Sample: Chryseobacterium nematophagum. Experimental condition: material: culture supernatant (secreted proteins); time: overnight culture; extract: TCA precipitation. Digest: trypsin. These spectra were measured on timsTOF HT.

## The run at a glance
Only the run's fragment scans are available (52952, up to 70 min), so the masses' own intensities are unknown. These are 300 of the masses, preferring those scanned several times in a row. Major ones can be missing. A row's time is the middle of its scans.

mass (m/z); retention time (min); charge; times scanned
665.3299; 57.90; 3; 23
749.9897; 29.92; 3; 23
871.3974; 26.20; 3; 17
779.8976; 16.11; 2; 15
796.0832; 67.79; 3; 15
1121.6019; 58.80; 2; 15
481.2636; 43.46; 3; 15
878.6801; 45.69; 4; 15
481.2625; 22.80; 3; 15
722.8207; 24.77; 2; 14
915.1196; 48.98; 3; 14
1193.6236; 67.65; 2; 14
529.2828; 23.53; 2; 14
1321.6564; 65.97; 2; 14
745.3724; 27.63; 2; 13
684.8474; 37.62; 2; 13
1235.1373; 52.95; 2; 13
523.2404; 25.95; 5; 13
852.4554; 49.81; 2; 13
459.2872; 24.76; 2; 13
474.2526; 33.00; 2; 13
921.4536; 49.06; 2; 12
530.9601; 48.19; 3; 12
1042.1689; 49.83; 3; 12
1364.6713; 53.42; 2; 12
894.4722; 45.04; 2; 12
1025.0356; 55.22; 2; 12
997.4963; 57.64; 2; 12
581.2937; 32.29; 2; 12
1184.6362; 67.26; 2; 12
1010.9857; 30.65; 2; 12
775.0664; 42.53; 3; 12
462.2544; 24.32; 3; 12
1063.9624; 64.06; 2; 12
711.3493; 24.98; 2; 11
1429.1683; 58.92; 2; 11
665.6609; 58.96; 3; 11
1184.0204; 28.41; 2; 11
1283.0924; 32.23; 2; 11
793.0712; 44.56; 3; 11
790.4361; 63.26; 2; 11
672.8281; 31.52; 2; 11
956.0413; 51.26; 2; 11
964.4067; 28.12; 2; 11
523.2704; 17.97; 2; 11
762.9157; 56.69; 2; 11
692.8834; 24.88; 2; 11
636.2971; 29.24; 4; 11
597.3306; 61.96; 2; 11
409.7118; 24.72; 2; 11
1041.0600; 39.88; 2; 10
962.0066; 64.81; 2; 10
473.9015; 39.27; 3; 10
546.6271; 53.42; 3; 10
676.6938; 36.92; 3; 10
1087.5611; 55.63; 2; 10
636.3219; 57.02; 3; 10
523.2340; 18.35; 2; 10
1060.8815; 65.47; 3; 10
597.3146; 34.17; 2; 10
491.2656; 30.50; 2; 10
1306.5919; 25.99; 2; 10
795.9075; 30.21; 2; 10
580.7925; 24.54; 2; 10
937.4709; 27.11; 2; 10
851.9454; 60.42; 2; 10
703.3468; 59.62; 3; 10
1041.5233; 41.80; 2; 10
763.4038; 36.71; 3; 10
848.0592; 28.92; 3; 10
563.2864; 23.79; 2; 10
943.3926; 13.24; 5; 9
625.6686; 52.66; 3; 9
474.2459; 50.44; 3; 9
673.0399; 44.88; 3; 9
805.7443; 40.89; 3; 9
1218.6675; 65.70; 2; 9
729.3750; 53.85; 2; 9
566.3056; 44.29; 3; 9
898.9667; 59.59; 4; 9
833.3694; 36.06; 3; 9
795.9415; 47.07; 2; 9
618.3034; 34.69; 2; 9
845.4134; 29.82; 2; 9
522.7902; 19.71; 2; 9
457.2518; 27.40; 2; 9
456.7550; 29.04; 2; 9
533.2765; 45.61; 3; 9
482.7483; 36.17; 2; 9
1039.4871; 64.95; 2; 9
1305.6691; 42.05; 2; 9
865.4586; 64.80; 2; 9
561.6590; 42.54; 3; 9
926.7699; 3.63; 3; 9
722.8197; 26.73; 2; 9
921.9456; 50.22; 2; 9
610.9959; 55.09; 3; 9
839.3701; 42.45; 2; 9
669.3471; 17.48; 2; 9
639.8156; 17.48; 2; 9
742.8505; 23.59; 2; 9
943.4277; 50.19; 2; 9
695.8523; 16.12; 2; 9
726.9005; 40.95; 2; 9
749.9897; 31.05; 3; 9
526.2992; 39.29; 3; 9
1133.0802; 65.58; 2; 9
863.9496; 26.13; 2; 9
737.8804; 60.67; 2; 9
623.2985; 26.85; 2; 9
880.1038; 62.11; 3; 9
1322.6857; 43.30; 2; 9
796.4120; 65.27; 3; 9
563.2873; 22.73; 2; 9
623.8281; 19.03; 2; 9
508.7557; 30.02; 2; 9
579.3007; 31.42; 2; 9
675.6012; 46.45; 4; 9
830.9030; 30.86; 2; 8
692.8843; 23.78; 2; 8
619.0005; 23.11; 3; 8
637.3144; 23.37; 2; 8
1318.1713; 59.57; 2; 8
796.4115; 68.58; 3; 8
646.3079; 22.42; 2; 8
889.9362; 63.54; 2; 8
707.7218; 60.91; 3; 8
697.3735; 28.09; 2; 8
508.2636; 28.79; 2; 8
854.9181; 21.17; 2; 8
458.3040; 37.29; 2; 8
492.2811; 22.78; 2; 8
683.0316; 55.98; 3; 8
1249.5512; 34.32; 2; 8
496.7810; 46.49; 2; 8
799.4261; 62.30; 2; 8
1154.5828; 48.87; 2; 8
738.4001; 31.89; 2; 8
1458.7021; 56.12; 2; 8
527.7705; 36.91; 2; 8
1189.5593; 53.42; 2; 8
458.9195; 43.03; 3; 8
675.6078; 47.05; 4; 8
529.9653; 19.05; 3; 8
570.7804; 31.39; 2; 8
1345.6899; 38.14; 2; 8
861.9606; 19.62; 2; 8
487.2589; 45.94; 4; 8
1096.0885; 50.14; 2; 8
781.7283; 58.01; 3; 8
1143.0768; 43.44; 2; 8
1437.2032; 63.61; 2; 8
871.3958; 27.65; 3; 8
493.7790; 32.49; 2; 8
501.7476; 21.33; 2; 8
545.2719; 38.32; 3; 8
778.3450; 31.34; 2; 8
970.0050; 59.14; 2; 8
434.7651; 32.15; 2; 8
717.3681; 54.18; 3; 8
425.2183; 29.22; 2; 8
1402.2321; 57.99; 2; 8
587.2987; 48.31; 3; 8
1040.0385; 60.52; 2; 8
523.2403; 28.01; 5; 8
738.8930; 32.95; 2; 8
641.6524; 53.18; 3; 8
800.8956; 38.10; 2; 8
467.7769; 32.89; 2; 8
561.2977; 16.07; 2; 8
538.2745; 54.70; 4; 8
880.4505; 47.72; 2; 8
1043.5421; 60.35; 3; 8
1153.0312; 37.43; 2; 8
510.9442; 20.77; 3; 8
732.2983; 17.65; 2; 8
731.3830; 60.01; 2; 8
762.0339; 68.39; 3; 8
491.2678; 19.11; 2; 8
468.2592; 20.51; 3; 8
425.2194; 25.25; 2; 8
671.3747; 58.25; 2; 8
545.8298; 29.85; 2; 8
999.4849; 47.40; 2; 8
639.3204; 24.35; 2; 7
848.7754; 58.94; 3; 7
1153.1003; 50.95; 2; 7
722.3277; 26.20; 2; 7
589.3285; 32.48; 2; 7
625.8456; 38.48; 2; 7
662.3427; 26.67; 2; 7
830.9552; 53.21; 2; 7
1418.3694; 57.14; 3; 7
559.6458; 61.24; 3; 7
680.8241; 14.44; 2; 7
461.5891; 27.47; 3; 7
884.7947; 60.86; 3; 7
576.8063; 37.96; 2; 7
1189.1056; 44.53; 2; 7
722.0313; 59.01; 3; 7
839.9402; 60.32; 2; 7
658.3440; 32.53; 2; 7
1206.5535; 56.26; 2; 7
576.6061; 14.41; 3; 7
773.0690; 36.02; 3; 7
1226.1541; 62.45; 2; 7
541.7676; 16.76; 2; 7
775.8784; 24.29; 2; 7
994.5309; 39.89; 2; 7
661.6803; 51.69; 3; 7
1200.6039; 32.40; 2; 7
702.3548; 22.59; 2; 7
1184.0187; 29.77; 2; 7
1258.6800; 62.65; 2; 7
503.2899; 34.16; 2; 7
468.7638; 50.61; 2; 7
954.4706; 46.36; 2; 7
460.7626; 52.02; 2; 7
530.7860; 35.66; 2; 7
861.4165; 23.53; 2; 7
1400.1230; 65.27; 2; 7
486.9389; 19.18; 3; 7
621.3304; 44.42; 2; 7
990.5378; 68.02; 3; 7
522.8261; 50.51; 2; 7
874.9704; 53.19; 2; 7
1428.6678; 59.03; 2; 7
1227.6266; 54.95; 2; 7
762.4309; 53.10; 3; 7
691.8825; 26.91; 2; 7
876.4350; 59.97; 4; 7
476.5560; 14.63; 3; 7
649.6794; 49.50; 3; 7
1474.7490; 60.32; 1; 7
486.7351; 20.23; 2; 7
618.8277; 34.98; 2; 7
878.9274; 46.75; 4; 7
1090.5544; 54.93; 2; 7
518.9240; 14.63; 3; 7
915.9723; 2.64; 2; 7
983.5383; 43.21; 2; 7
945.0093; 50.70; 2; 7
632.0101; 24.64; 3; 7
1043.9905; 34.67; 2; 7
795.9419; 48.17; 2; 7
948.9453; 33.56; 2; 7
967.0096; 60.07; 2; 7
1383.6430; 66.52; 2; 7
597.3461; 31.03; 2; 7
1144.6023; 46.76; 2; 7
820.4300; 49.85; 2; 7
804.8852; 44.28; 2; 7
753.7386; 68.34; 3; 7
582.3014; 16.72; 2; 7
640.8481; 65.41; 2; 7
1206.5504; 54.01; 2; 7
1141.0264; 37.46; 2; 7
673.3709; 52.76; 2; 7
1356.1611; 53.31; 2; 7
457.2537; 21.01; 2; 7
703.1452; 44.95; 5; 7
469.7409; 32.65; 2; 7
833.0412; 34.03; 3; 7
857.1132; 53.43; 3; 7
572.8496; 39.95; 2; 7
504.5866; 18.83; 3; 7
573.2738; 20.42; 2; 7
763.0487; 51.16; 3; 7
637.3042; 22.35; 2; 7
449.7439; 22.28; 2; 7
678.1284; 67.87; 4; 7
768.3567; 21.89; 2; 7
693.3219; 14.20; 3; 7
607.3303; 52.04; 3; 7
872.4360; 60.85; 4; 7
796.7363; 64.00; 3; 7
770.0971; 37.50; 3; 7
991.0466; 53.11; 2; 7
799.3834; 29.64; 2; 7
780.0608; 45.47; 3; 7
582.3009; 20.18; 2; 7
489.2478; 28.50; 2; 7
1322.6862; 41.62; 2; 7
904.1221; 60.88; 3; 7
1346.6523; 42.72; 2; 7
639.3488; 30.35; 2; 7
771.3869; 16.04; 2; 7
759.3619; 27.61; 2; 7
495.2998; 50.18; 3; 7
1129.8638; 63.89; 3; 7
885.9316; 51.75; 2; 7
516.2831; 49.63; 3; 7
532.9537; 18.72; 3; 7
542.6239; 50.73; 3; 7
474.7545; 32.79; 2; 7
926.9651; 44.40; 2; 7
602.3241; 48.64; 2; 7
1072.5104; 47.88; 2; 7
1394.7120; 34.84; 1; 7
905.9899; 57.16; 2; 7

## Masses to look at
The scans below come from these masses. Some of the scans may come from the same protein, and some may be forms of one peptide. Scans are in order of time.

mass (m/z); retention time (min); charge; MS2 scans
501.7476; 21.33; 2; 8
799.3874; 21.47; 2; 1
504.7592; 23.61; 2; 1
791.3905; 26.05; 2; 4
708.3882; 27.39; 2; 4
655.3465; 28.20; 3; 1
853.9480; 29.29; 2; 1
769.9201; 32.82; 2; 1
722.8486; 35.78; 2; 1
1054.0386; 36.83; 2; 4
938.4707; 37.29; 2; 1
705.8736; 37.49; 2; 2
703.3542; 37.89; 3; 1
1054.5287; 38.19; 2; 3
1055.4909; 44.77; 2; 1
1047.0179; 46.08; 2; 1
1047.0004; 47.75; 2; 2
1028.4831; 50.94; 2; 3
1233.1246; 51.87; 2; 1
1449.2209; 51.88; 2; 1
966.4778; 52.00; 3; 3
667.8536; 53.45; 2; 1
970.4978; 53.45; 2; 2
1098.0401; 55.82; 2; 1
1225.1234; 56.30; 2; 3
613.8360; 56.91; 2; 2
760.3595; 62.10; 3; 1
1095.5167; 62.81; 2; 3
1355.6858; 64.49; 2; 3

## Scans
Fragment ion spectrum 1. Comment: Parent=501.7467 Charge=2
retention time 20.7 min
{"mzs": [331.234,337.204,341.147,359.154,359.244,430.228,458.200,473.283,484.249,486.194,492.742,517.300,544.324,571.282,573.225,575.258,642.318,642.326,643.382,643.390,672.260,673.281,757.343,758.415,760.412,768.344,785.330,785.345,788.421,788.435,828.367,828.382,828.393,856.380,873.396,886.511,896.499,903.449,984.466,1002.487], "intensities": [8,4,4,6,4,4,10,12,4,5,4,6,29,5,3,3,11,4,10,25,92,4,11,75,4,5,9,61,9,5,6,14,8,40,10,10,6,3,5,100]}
Peptide: not identified
Some peaks fit a peptide that may have been co-isolated: DKDVANAIR, 2+, precursor 501.27. Ions: b3 (359.154); y4 (473.283); y5 (544.324); y6 (643.390); y7 (758.415); y8 (886.511)

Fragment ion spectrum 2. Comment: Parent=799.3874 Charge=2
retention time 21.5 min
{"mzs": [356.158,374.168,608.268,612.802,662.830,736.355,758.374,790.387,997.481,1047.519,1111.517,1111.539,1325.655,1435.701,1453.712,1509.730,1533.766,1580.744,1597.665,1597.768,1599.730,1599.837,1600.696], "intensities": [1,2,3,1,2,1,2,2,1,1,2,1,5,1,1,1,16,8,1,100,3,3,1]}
Peptide: SGQTLNNFKEM[Oxidation]QGK, probability 0.90
Protein: Aminopeptidase (D1632_08475, A0A3M7LC71)
Peak labels: y5 (608.268); y6 +K (736.355); y8 +NF (997.481); y9 +N (1111.517); y10²⁺ +L (612.802); y11 +T (1325.655); y12 +Q (1453.712); b4 (374.168); y9-CH4SO (1047.519); y12-H2O (1435.701); b4-H2O (356.158); precursor-H2O²⁺ (790.387); precursor (1597.768)

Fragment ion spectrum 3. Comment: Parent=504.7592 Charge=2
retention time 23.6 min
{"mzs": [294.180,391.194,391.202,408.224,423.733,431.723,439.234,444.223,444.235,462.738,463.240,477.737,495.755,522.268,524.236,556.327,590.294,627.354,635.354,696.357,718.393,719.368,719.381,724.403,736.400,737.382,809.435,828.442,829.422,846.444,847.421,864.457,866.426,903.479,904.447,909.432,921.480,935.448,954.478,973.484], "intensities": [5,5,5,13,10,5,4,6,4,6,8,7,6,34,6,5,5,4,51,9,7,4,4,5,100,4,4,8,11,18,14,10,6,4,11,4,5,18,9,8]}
Relative to scan 2, the neutral mass is about 589.26 Da lighter. Shifted by that mass: that scan's y8 to 408.224 (y3 here), y9 to 522.268 (y4 here), y11 to 736.400 (y6 here), y12 to 864.457 (y7 here).
Peptide: SGQTLNNFK, probability 0.99
Protein: Aminopeptidase (D1632_08475, A0A3M7LC71)
Peak labels: y2 +FK (294.180); y3 +N (408.224); y4 +N (522.268); y5 +L (635.354); y6 +T (736.400); y7 +Q (864.457); y8 +G (921.480); y3-NH3 (391.194); y6-H2O (718.393); y6-NH3 (719.368); y7-H2O (846.444); y8-NH3 (904.447); precursor-H2O²⁺ (495.755)

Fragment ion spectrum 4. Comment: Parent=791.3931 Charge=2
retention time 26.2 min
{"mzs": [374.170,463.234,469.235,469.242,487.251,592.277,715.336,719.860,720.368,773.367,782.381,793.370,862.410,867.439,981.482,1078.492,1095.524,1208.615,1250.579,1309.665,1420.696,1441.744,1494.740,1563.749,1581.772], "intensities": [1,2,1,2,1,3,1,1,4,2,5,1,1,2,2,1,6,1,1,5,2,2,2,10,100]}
Relative to scan 2, the neutral mass is about 15.99 Da lighter. Shared peaks include that scan's b4. Moved by the same mass: scan 2's y5 to 592.277, y6 to 720.368, y8 to 981.482, y9 to 1095.524, y11 to 1309.665.
Peptide: SGQTLNNFKEMQGK, probability 0.99
Protein: Aminopeptidase (D1632_08475, A0A3M7LC71)
Peak labels: y4 (463.234); y5 +E (592.277); y6 +K (720.368); y7 +F (867.439); y8 +N (981.482); y9 +N (1095.524); y10 +L (1208.615); y11 +T (1309.665); y13 +GQ (1494.740); b4 (374.170); b5 +L (487.251); b7 +NN (715.336); b8 +F (862.410); b11 +KEM (1250.579); y9-NH3 (1078.492); y12-NH3 (1420.696); b5-H2O (469.242); precursor-H2O²⁺ (782.381); precursor (1581.772)

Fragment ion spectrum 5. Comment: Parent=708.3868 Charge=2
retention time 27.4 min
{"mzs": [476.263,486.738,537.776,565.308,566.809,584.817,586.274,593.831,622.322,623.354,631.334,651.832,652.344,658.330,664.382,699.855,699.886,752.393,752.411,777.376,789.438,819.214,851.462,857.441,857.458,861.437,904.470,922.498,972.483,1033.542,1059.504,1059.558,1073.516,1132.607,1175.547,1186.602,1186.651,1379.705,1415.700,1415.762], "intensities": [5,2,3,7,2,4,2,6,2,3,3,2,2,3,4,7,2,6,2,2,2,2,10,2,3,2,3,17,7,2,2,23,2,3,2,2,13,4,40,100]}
Peptide: LDKHAVEYAITR, probability 0.99
Protein: Small ribosomal subunit protein bS6 (rpsF, A0A3M7L809)
Peak labels: y5 (623.354); y6 +E (752.393); y7 +V (851.462); y8 +A (922.498); y9 +H (1059.558); b5 (565.308); b6 +V (664.382); b4-H2O (476.263); precursor (1415.762)

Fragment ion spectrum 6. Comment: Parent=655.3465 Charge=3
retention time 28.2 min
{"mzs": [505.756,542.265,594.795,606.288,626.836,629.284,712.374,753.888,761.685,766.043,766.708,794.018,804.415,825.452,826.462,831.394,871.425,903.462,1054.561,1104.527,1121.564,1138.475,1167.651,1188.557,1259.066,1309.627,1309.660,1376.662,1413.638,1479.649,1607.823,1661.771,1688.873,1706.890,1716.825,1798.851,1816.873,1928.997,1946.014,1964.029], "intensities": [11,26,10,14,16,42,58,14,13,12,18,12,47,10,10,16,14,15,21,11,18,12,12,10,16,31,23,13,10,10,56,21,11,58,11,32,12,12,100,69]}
Peptide: EKVTSDHLTQLGLTEHR, probability 0.99
Protein: Uncharacterized protein (D1632_13200, A0A3M7L9A7)
Peak labels: y4 (542.265); y6 +GL (712.374); y7 +L (825.452); y9 +TQ (1054.561); y10 +L (1167.651); y13²⁺ +SDH (753.888); y14 +T (1607.823); y14²⁺ (804.415); y15 +V (1706.890); b11²⁺ (626.836); b12 +G (1309.660); y15-H2O (1688.873); b10-H2O (1121.564); precursor (1964.029); y7 isotope (826.462)

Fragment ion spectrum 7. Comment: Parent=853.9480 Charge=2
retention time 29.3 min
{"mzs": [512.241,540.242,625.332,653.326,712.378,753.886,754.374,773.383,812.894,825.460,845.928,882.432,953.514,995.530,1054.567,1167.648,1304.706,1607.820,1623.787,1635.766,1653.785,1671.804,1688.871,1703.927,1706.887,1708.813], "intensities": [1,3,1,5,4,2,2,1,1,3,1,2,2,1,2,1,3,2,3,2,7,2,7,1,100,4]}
Relative to scan 6, the neutral mass is about 257.14 Da lighter. Recurring here: that scan's y6, y7, y9, y10, y13²⁺ and y14.
Peptide: VTSDHLTQLGLTEHR, probability 0.99
Protein: Uncharacterized protein (D1632_13200, A0A3M7L9A7)
Peak labels: y6 (712.378); y7 +L (825.460); y8 +Q (953.514); y9 +T (1054.567); y10 +L (1167.648); y11 +H (1304.706); y13²⁺ +SD (753.886); y14 +T (1607.820); b5 (540.242); b6 +L (653.326); b7 +T (754.374); b8 +Q (882.432); b12-NH3²⁺ (625.332); precursor (1706.887)

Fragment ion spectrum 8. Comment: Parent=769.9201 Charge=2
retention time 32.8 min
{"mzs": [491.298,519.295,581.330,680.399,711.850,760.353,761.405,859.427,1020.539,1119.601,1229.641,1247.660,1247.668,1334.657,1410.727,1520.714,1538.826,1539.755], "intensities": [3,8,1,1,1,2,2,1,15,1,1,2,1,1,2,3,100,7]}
Peptide: KYGAVPQDVYTGLK, probability 0.90
Protein: Aminopeptidase (D1632_08475, A0A3M7LC71)
Peak labels: y5 (581.330); y6 +V (680.399); y9 +PQD (1020.539); y10 +V (1119.601); y12 +GA (1247.660); y13 +Y (1410.727); b5 (519.295); b8 +PQD (859.427); y12-H2O (1229.641); a5 (491.298); precursor-NH3²⁺ (761.405); precursor (1538.826)

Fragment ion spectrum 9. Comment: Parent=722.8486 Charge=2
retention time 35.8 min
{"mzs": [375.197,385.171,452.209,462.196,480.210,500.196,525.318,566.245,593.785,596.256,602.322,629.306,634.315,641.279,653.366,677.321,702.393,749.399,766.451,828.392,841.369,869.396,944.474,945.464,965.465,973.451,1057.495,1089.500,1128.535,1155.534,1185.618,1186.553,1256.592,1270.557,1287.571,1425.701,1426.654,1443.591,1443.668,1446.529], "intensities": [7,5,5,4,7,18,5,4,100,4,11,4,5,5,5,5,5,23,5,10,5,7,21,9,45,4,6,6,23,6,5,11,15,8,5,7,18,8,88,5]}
Peptide: TSGAYSEFNLAER, probability 0.90
Protein: Uncharacterized protein (D1632_13200, A0A3M7L9A7)
Peak labels: y3 +AER (375.197); y5 +NL (602.322); y6 +F (749.399); y8 +SE (965.465); y9 +Y (1128.535); y11 +GA (1256.592); b5 (480.210); b12 (1270.557); b5-H2O (462.196)

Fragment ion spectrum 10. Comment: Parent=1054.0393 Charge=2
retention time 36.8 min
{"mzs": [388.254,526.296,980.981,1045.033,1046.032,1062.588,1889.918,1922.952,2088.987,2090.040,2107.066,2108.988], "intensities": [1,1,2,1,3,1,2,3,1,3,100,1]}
Peptide: ALNNLSTTDDHGMHIVGLAK, probability 0.90
Protein: Aminopeptidase (D1632_08475, A0A3M7LC71)
Peak labels: y4 (388.254); y10 (1062.588); y18 (1922.952); b5 (526.296); b18 (1889.918); b19²⁺ +A (980.981); precursor-H2O²⁺ (1045.033); precursor (2107.066)

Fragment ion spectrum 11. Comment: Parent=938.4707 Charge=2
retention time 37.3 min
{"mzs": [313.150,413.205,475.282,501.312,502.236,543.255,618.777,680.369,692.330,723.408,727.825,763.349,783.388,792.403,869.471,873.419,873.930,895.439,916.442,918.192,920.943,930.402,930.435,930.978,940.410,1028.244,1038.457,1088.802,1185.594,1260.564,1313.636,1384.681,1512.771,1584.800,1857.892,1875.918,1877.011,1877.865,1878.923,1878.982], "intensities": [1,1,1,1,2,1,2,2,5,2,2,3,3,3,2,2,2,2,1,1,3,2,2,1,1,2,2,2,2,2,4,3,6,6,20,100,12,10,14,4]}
Peptide: EYAKAEAENFTFNTIK, probability 0.90
Protein: Uncharacterized protein (D1632_13200, A0A3M7L9A7)
Peak labels: y4 (475.282); y6 +TF (723.408); y11 (1313.636); y12 +A (1384.681); y13 +K (1512.771); y14²⁺ +A (792.403); y15²⁺ +Y (873.930); b6 (692.330); b7 +A (763.349); y14-H2O²⁺ (783.388); b11-H2O²⁺ (618.777); precursor (1875.918)

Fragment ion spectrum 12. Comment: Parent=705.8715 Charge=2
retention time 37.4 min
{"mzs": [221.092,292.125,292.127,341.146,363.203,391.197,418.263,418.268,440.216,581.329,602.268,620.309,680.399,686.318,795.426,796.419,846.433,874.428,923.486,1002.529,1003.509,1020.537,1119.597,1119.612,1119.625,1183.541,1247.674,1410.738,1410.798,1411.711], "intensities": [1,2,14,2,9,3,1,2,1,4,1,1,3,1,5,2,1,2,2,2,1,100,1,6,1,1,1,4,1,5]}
Relative to scan 8, this peptide measures about 128.10 Da lighter. Recurring here: scan 8's y5, y6, y9, y10 and y12. Moved by the same mass: that scan's b5 to 391.197 (b4 here).
Peptide: YGAVPQDVYTGLK, probability 0.99
Protein: Aminopeptidase (D1632_08475, A0A3M7LC71)
Peak labels: y4 (418.268); y5 +Y (581.329); y6 +V (680.399); y7 +D (795.426); y8 +Q (923.486); y9 +P (1020.537); y10 +V (1119.597); y12 +GA (1247.674); b2 +YG (221.092); b3 +A (292.127); b4 +V (391.197); y9-H2O (1002.529); y9-NH3 (1003.509); a4 (363.203); int PQD (341.146); int VPQD (440.216)

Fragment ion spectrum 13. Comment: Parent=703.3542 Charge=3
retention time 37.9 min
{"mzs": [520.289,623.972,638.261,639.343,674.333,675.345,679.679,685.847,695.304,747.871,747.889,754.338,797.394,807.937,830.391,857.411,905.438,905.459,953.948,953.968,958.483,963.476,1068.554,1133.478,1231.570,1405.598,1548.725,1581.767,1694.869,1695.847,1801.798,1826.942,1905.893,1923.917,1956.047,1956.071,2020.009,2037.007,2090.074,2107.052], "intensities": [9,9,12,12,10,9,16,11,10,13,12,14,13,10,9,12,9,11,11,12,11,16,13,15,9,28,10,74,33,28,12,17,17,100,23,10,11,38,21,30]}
Peptide: ALNN[Deamidated]LSTTDDHGMHIVGLAK, probability 0.30; else ALN[Deamidated]NLSTTDDHGMHIVGLAK, probability 0.10
Protein: Aminopeptidase (D1632_08475, A0A3M7LC71), if the peptide is right
Peak labels (first sequence): y14²⁺ (747.871); y15 +S (1581.767); y17²⁺ +N[Deamidated]L (905.438); y18 +N (1923.917); y19 +L (2037.007); y18-H2O (1905.893); y18-NH3²⁺ (953.948)

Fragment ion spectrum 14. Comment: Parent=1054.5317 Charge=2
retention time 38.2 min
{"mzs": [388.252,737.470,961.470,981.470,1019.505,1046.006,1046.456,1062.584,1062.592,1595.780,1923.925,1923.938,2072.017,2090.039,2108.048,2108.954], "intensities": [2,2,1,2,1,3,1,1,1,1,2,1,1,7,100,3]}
Peptide: ALN[Deamidated]NLSTTDDHGMHIVGLAK, probability 0.45; else ALNN[Deamidated]LSTTDDHGMHIVGLAK, probability 0.40
Protein: Aminopeptidase (D1632_08475, A0A3M7LC71)
Peak labels (first sequence): y4 (388.252); y7 +HIV (737.470); y10 +HGM (1062.584); y18 (1923.925); b10 (1046.456); b19²⁺ (981.470); precursor-NH3²⁺ (1046.006); precursor (2108.048)

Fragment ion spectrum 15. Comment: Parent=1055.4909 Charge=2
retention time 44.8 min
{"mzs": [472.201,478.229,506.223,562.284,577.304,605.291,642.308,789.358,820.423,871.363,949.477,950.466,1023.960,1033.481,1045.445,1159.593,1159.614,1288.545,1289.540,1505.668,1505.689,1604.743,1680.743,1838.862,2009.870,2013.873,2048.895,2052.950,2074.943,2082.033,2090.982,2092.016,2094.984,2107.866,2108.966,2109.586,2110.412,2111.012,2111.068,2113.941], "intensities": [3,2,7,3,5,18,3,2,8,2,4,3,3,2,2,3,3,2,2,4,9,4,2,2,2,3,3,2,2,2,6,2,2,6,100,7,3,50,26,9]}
Peptide: N[Deamidated]GVAYVPDM[Oxidation]DLDQITAENK, probability 0.55
Protein: Aminopeptidase (D1632_08475, A0A3M7LC71), if the peptide is right
Peak labels: y5 (562.284); y13 (1505.689); y14 +V (1604.743); y16 +AY (1838.862); b5 (506.223); b6 +V (605.291); b12-H2O (1289.540); a5 (478.229)

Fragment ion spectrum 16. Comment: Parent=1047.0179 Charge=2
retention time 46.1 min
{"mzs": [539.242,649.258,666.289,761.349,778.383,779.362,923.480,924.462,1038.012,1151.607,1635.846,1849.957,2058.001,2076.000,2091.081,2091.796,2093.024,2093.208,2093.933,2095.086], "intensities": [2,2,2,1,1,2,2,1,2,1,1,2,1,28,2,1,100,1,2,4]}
Peptide: QDVDHALYIDGITINDYK, probability 0.90
Protein: Uncharacterized protein (D1632_13200, A0A3M7L9A7)
Peak labels: y4 (539.242); y8 (923.480); y10 +ID (1151.607); y14 (1635.846); y16 +VD (1849.957); b6 (666.289); b7 +L (779.362); b6-NH3 (649.258); b7-H2O (761.349); precursor-H2O²⁺ (1038.012); precursor (2093.024)

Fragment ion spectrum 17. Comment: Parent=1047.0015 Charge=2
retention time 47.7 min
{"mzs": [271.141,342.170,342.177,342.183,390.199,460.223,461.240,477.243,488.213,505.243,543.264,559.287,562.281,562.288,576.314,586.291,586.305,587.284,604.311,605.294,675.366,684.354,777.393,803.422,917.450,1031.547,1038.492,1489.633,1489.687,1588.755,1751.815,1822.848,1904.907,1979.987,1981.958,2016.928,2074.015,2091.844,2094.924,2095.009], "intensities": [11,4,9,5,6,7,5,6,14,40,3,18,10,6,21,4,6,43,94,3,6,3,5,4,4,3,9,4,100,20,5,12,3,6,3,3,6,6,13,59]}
Peptide: NGVAYVPDMDLDQITAENK, probability 0.99
Protein: Aminopeptidase (D1632_08475, A0A3M7LC71)
Peak labels: y3 +ENK (390.199); y4 +A (461.240); y5 +T (562.281); y6 +I (675.366); y7 +Q (803.422); y9 +LD (1031.547); y13 (1489.687); y14 +V (1588.755); y15 +Y (1751.815); y16 +A (1822.848); b3 +NGV (271.141); b4 +A (342.177); b5 +Y (505.243); b6 +V (604.311); y17-NH3 (1904.907); b5-NH3 (488.213); b6-H2O (586.305); b6-NH3 (587.284); a5 (477.243); a6 (576.314); precursor-NH3²⁺ (1038.492)

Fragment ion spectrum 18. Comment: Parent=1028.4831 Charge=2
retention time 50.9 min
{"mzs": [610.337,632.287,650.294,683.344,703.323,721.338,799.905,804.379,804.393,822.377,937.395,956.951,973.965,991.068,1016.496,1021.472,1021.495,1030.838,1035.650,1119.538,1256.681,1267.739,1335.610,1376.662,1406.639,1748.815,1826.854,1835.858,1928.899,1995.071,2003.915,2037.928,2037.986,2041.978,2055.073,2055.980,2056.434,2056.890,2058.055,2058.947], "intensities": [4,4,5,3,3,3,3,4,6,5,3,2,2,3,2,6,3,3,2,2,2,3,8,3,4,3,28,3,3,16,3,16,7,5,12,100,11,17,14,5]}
Peptide: GYSVGWATDVSEPYFSYK, probability 0.90
Protein: Aminopeptidase (D1632_08475, A0A3M7LC71)
Peak labels: y6 (804.393); y9 +VSE (1119.538); y11 +TD (1335.610); y12 +A (1406.639); y15 +VGW (1748.815); y16 +S (1835.858); b6 (650.294); b7 +A (721.338); b8 +T (822.377); b6-H2O (632.287); b7-H2O (703.323)

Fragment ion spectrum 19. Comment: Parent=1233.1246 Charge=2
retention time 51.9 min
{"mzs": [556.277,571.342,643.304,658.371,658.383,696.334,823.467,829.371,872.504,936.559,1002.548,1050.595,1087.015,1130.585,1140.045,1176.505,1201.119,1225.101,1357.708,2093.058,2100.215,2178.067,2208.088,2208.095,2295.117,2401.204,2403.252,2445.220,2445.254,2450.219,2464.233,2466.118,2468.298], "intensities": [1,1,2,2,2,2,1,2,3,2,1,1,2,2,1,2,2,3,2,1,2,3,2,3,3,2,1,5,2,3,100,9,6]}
Peptide: VASPQLNIINPAAGMM[Oxidation]VYDTTSR, probability 0.45; else VASPQLNIINPAAGM[Oxidation]MVYDTTSR, probability 0.40
Protein: Uncharacterized protein (D1632_15935, A0A3M7L8H2)
Peak labels (first sequence): y10 (1176.505); y20 (2208.088); y21 +S (2295.117); b8 (823.467); b9 +I (936.559); b10 +N (1050.595); precursor-CH4SO²⁺ (1201.119)

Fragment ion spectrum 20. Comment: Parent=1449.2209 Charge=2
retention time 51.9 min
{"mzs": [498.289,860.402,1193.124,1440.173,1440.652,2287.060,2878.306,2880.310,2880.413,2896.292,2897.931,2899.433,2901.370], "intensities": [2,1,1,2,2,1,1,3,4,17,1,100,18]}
Peptide: EVVGIIPEDYVEISSYKDYPYYQK, probability 0.60
Protein: Aminopeptidase (D1632_08475, A0A3M7LC71), if the peptide is right
Peak labels: y18 (2287.060); b5 (498.289)

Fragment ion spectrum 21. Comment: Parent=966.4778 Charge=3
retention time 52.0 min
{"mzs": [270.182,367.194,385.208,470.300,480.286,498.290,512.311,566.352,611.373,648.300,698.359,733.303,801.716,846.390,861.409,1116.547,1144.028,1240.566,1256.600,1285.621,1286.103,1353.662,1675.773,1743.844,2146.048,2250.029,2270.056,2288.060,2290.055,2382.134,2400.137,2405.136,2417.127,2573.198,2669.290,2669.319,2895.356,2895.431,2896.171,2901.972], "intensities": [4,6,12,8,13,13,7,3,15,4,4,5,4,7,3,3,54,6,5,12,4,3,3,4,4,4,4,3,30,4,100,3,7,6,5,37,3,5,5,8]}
Peptide: EVVGIIPEDYVEISSYKDYPYYQK, probability 0.90
Protein: Aminopeptidase (D1632_08475, A0A3M7LC71)
Peak labels: y5 (698.359); y6 +Y (861.409); y18²⁺ (1144.028); y19 +I (2400.137); y21²⁺ +GI (1285.621); y22 +V (2669.290); b4 (385.208); b5 +I (498.290); b6 +I (611.373); y18-NH3 (2270.056); y19-H2O (2382.134); b4-H2O (367.194); b5-H2O (480.286); a5 (470.300); int VGI (270.182); int PEDYVE (733.303)

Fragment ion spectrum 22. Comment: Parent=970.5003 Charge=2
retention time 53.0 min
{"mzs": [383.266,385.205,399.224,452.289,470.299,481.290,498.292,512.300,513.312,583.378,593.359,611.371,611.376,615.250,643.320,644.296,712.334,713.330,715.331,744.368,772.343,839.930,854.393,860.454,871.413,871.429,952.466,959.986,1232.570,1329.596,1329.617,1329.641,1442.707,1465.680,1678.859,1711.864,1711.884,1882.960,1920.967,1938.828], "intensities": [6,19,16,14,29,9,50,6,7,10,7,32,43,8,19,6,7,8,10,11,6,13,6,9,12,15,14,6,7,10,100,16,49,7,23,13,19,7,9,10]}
Against scan 21, this peptide measures about 957.43 Da lighter. Shared peaks include scan 21's b4, b5 and b6. Shifted by that mass: that scan's y19 to 1442.707 (y12 here), y22 to 1711.884 (y15 here).
Peptide: EVVGIIPEDYVEISSYK, probability 0.90
Protein: Aminopeptidase (D1632_08475, A0A3M7LC71)
Peak labels: y10 (1232.570); y11 +P (1329.617); y12 +I (1442.707); y15 +VGI (1711.884); b4 (385.205); b5 +I (498.292); b6 +I (611.376); a5 (470.299); a6 (583.378); int VGII (383.266)

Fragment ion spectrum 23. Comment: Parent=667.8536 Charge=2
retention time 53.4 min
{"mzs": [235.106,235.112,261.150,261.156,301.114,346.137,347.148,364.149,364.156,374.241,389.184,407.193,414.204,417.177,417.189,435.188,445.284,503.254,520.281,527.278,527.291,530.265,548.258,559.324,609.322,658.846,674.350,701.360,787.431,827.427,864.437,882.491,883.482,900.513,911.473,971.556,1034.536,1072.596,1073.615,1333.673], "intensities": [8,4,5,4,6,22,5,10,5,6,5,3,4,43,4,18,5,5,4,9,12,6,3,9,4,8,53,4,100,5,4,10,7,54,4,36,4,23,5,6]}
Peptide: DFTAIIDNAINK, probability 0.99
Protein: Aminopeptidase (D1632_08475, A0A3M7LC71)
Peak labels: y2 +NK (261.156); y3 +I (374.241); y4 +A (445.284); y5 +N (559.324); y6 +D (674.350); y7 +I (787.431); y8 +I (900.513); y9 +A (971.556); y10 +T (1072.596); b3 +DFT (364.149); b4 +A (435.188); y8-H2O (882.491); y8-NH3 (883.482); b3-H2O (346.137); b4-H2O (417.177); b5-H2O (530.265); a2 (235.106); a4 (407.193); precursor-H2O²⁺ (658.846); int DNA (301.114)

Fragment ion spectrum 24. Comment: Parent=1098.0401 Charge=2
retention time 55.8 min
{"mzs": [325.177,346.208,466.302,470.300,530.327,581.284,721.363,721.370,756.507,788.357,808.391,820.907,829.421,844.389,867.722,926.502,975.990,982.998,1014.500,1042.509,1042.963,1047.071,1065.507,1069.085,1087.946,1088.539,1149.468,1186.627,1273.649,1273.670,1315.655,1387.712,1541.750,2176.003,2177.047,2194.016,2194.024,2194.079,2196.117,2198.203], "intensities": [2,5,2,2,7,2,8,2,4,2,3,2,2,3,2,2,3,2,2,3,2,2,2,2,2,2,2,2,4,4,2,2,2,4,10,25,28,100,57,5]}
Peptide: LMYEALSNSADEDLLAIAQK, probability 0.90
Protein: Phenylacetate-CoA oxygenase subunit PaaI (paaI, A0A3M7LE12)
Peak labels: y3 +AQK (346.208); y5 +AI (530.327); y7 +LL (756.507); y11 (1186.627); y12 +S (1273.670); y13 +N (1387.712); y18²⁺ (975.990); b6 (721.363); b7 +S (808.391)

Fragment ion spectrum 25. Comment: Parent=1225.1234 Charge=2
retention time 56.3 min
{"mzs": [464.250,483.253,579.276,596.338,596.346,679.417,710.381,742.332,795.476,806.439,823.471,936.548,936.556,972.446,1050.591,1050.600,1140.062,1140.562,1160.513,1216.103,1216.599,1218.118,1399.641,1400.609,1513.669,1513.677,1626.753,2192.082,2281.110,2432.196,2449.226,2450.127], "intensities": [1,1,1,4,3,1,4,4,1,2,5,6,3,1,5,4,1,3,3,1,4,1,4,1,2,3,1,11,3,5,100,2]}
Peptide: VASPQLNIINPAAGMMVYDTTSR, probability 0.99
Protein: Uncharacterized protein (D1632_15935, A0A3M7L8H2)
Peak labels: y4 (464.250); y5 +D (579.276); y6 +Y (742.332); y8 +MV (972.446); y10 +GM (1160.513); y13 +PAA (1399.641); y14 +N (1513.677); y15 +I (1626.753); y20 (2192.082); y21²⁺ +S (1140.062); b5 (483.253); b6 +L (596.338); b7 +N (710.381); b8 +I (823.471); b9 +I (936.548); b10 +N (1050.591); b8-NH3 (806.439); a8 (795.476); precursor-H2O²⁺ (1216.103); precursor-NH3²⁺ (1216.599); precursor (2449.226); int PQLNII (679.417); y21²⁺ isotope (1140.562)

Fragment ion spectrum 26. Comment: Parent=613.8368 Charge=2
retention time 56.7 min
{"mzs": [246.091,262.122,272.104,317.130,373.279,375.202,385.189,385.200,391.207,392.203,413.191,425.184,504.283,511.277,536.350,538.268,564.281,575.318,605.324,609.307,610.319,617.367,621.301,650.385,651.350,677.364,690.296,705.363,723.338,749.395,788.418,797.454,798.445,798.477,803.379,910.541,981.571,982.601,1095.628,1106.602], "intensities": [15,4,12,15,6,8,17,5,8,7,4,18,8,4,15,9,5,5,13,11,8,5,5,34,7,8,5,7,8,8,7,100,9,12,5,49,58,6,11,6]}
Peptide: MNALFNYLLK, probability 0.99
Protein: Phenylacetate-CoA oxygenase subunit PaaI (paaI, A0A3M7LE12)
Peak labels: y3 +LLK (373.279); y4 +Y (536.350); y5 +N (650.385); y6 +F (797.454); y7 +L (910.541); y8 +A (981.571); y9 +N (1095.628); b2 +MN (246.091); b3 +A (317.130); b4-NH3 (413.191); precursor-NH3²⁺ (605.324); int LFN (375.202); int FNY (425.184); int NYLL (504.283); int LFNY (538.268)

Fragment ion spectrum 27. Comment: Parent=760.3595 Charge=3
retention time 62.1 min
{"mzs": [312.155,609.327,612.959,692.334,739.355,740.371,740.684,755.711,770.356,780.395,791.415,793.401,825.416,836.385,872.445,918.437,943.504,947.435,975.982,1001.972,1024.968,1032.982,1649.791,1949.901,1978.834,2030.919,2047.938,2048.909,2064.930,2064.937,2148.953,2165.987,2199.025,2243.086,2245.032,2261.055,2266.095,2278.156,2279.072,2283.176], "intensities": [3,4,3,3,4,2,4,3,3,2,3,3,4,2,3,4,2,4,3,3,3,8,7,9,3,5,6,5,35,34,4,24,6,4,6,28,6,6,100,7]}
Peptide: LTDNWM[Oxidation]NSVDHILDEYLGK, probability 0.90
Protein: Aminopeptidase (D1632_08475, A0A3M7LC71)
Peak labels: y5 (609.327); y14 (1649.791); y15²⁺ +W (918.437); y16 +N (1949.901); y17 +D (2064.930); y17²⁺ (1032.982); y18 +T (2165.987); y18-NH3 (2148.953); b3-H2O (312.155); precursor (2279.072)

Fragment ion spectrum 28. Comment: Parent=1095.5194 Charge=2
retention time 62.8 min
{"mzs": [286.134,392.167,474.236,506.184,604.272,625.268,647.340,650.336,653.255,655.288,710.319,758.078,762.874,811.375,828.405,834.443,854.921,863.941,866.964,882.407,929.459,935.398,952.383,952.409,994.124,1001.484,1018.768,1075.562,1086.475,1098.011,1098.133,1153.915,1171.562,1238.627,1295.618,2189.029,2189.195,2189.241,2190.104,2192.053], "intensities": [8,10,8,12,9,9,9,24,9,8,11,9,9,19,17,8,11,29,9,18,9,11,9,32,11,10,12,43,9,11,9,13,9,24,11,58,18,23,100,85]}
Peptide: DFQDFGLEYPTNLFMQPK, probability 0.90
Protein: Phenylacetate-CoA oxygenase subunit PaaI (paaI, A0A3M7LE12)
Peak labels: y5 (650.336); y9 (1075.562); y10 +Y (1238.627); b4 (506.184); b5 +F (653.255); b8 +GLE (952.409); a5 (625.268)

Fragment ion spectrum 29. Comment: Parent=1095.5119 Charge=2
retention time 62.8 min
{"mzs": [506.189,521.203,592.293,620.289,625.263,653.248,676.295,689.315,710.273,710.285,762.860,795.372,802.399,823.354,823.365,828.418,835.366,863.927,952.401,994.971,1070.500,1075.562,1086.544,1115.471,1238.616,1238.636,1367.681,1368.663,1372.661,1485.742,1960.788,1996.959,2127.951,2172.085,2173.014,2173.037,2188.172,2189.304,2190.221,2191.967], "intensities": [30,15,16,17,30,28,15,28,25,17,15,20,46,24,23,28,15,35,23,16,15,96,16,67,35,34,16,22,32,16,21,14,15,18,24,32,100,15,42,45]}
Same precursor as scan 28 and at about the same time. Recurring here: that scan's b4, b5, b8, y9 and y10.
Peptide: DFQDFGLEYPTNLFMQPK, probability 0.90
Protein: Phenylacetate-CoA oxygenase subunit PaaI (paaI, A0A3M7LE12)
Peak labels: y9 (1075.562); y10 +Y (1238.616); y11 +E (1367.681); b4 (506.189); b5 +F (653.248); b6 +G (710.273); b7 +L (823.365); b8 +E (952.401); b9 +Y (1115.471); a5 (625.263); a7 (795.372)

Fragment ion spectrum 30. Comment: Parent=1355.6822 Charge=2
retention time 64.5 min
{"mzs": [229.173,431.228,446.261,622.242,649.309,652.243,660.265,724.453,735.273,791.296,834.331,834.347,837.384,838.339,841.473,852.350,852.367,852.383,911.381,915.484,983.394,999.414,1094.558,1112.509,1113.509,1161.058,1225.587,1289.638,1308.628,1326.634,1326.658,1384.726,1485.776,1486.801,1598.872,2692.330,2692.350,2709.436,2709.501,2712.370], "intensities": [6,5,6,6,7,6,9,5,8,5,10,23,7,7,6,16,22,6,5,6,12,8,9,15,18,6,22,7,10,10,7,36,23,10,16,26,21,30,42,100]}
Peptide: MNNYETVFILTPVLSDAQVEEAVK, probability 0.90
Protein: Small ribosomal subunit protein bS6 (rpsF, A0A3M7L809)
Peak labels: y4 (446.261); y13 (1384.726); y14 +T (1485.776); y15 +L (1598.872); b5 (652.243); b7 +TV (852.350); b8 +F (999.414); b9 +I (1112.509); b10 +L (1225.587); b11 +T (1326.634); b6-H2O (735.273); b7-H2O (834.347); b11-H2O (1308.628); b9 isotope (1113.509)

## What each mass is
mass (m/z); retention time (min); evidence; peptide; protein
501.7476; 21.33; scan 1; unlabelled; -
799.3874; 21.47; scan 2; SGQTLNNFKEM[Oxidation]QGK; Aminopeptidase (A0A3M7LC71)
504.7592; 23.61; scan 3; SGQTLNNFK; Aminopeptidase (A0A3M7LC71)
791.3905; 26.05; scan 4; SGQTLNNFKEMQGK; Aminopeptidase (A0A3M7LC71)
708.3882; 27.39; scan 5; LDKHAVEYAITR; rpsF
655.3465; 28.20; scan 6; EKVTSDHLTQLGLTEHR; Uncharacterized protein (A0A3M7L9A7)
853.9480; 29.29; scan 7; VTSDHLTQLGLTEHR; Uncharacterized protein (A0A3M7L9A7)
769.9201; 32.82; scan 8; KYGAVPQDVYTGLK; Aminopeptidase (A0A3M7LC71)
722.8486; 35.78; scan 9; TSGAYSEFNLAER; Uncharacterized protein (A0A3M7L9A7)
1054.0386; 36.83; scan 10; ALNNLSTTDDHGMHIVGLAK; Aminopeptidase (A0A3M7LC71)
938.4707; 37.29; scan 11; EYAKAEAENFTFNTIK; Uncharacterized protein (A0A3M7L9A7)
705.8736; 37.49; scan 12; YGAVPQDVYTGLK; Aminopeptidase (A0A3M7LC71)
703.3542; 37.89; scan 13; ALNN[Deamidated]LSTTDDHGMHIVGLAK (only a guess); Aminopeptidase (A0A3M7LC71), if the peptide is right
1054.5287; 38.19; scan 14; ALN[Deamidated]NLSTTDDHGMHIVGLAK (site uncertain); Aminopeptidase (A0A3M7LC71)
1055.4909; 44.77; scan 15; N[Deamidated]GVAYVPDM[Oxidation]DLDQITAENK (uncertain); Aminopeptidase (A0A3M7LC71), if the peptide is right
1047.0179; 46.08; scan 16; QDVDHALYIDGITINDYK; Uncharacterized protein (A0A3M7L9A7)
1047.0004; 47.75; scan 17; NGVAYVPDMDLDQITAENK; Aminopeptidase (A0A3M7LC71)
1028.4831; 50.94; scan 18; GYSVGWATDVSEPYFSYK; Aminopeptidase (A0A3M7LC71)
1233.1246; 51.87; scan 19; VASPQLNIINPAAGMM[Oxidation]VYDTTSR (site uncertain); Uncharacterized protein (A0A3M7L8H2)
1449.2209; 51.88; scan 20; EVVGIIPEDYVEISSYKDYPYYQK (uncertain); Aminopeptidase (A0A3M7LC71), if the peptide is right
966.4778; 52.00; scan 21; EVVGIIPEDYVEISSYKDYPYYQK; Aminopeptidase (A0A3M7LC71)
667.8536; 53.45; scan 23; DFTAIIDNAINK; Aminopeptidase (A0A3M7LC71)
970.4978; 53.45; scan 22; EVVGIIPEDYVEISSYK; Aminopeptidase (A0A3M7LC71)
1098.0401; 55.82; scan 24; LMYEALSNSADEDLLAIAQK; paaI
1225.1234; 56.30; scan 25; VASPQLNIINPAAGMMVYDTTSR; Uncharacterized protein (A0A3M7L8H2)
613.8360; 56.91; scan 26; MNALFNYLLK; paaI
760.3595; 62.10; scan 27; LTDNWM[Oxidation]NSVDHILDEYLGK; Aminopeptidase (A0A3M7LC71)
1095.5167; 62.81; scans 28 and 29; DFQDFGLEYPTNLFMQPK; paaI
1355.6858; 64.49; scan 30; MNNYETVFILTPVLSDAQVEEAVK; rpsF

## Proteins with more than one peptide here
- Scans 2, 3, 4, 8, 10, 12, 14, 17, 18, 21, 22, 23 and 27: 11 peptides of Aminopeptidase (D1632_08475, A0A3M7LC71). These scans cover residues 125-152, 169-187, 207-230, 251-299 and 320-339 of its 400 residues. Scans 13, 15 and 20 may belong here too.
- Scans 5 and 30: 2 peptides of Small ribosomal subunit protein bS6 (rpsF, A0A3M7L809). These scans cover residues 1-24 and 93-104 of its 113 residues.
- Scans 6, 7, 9, 11 and 16: 5 peptides of Uncharacterized protein (D1632_13200, A0A3M7L9A7). These scans cover residues 70-102 and 109-139 of its 345 residues.
- Scans 24, 26, 28 and 29: 3 peptides of Phenylacetate-CoA oxygenase subunit PaaI (paaI, A0A3M7LE12). These scans cover residues 1-10, 107-126 and 203-220 of its 249 residues.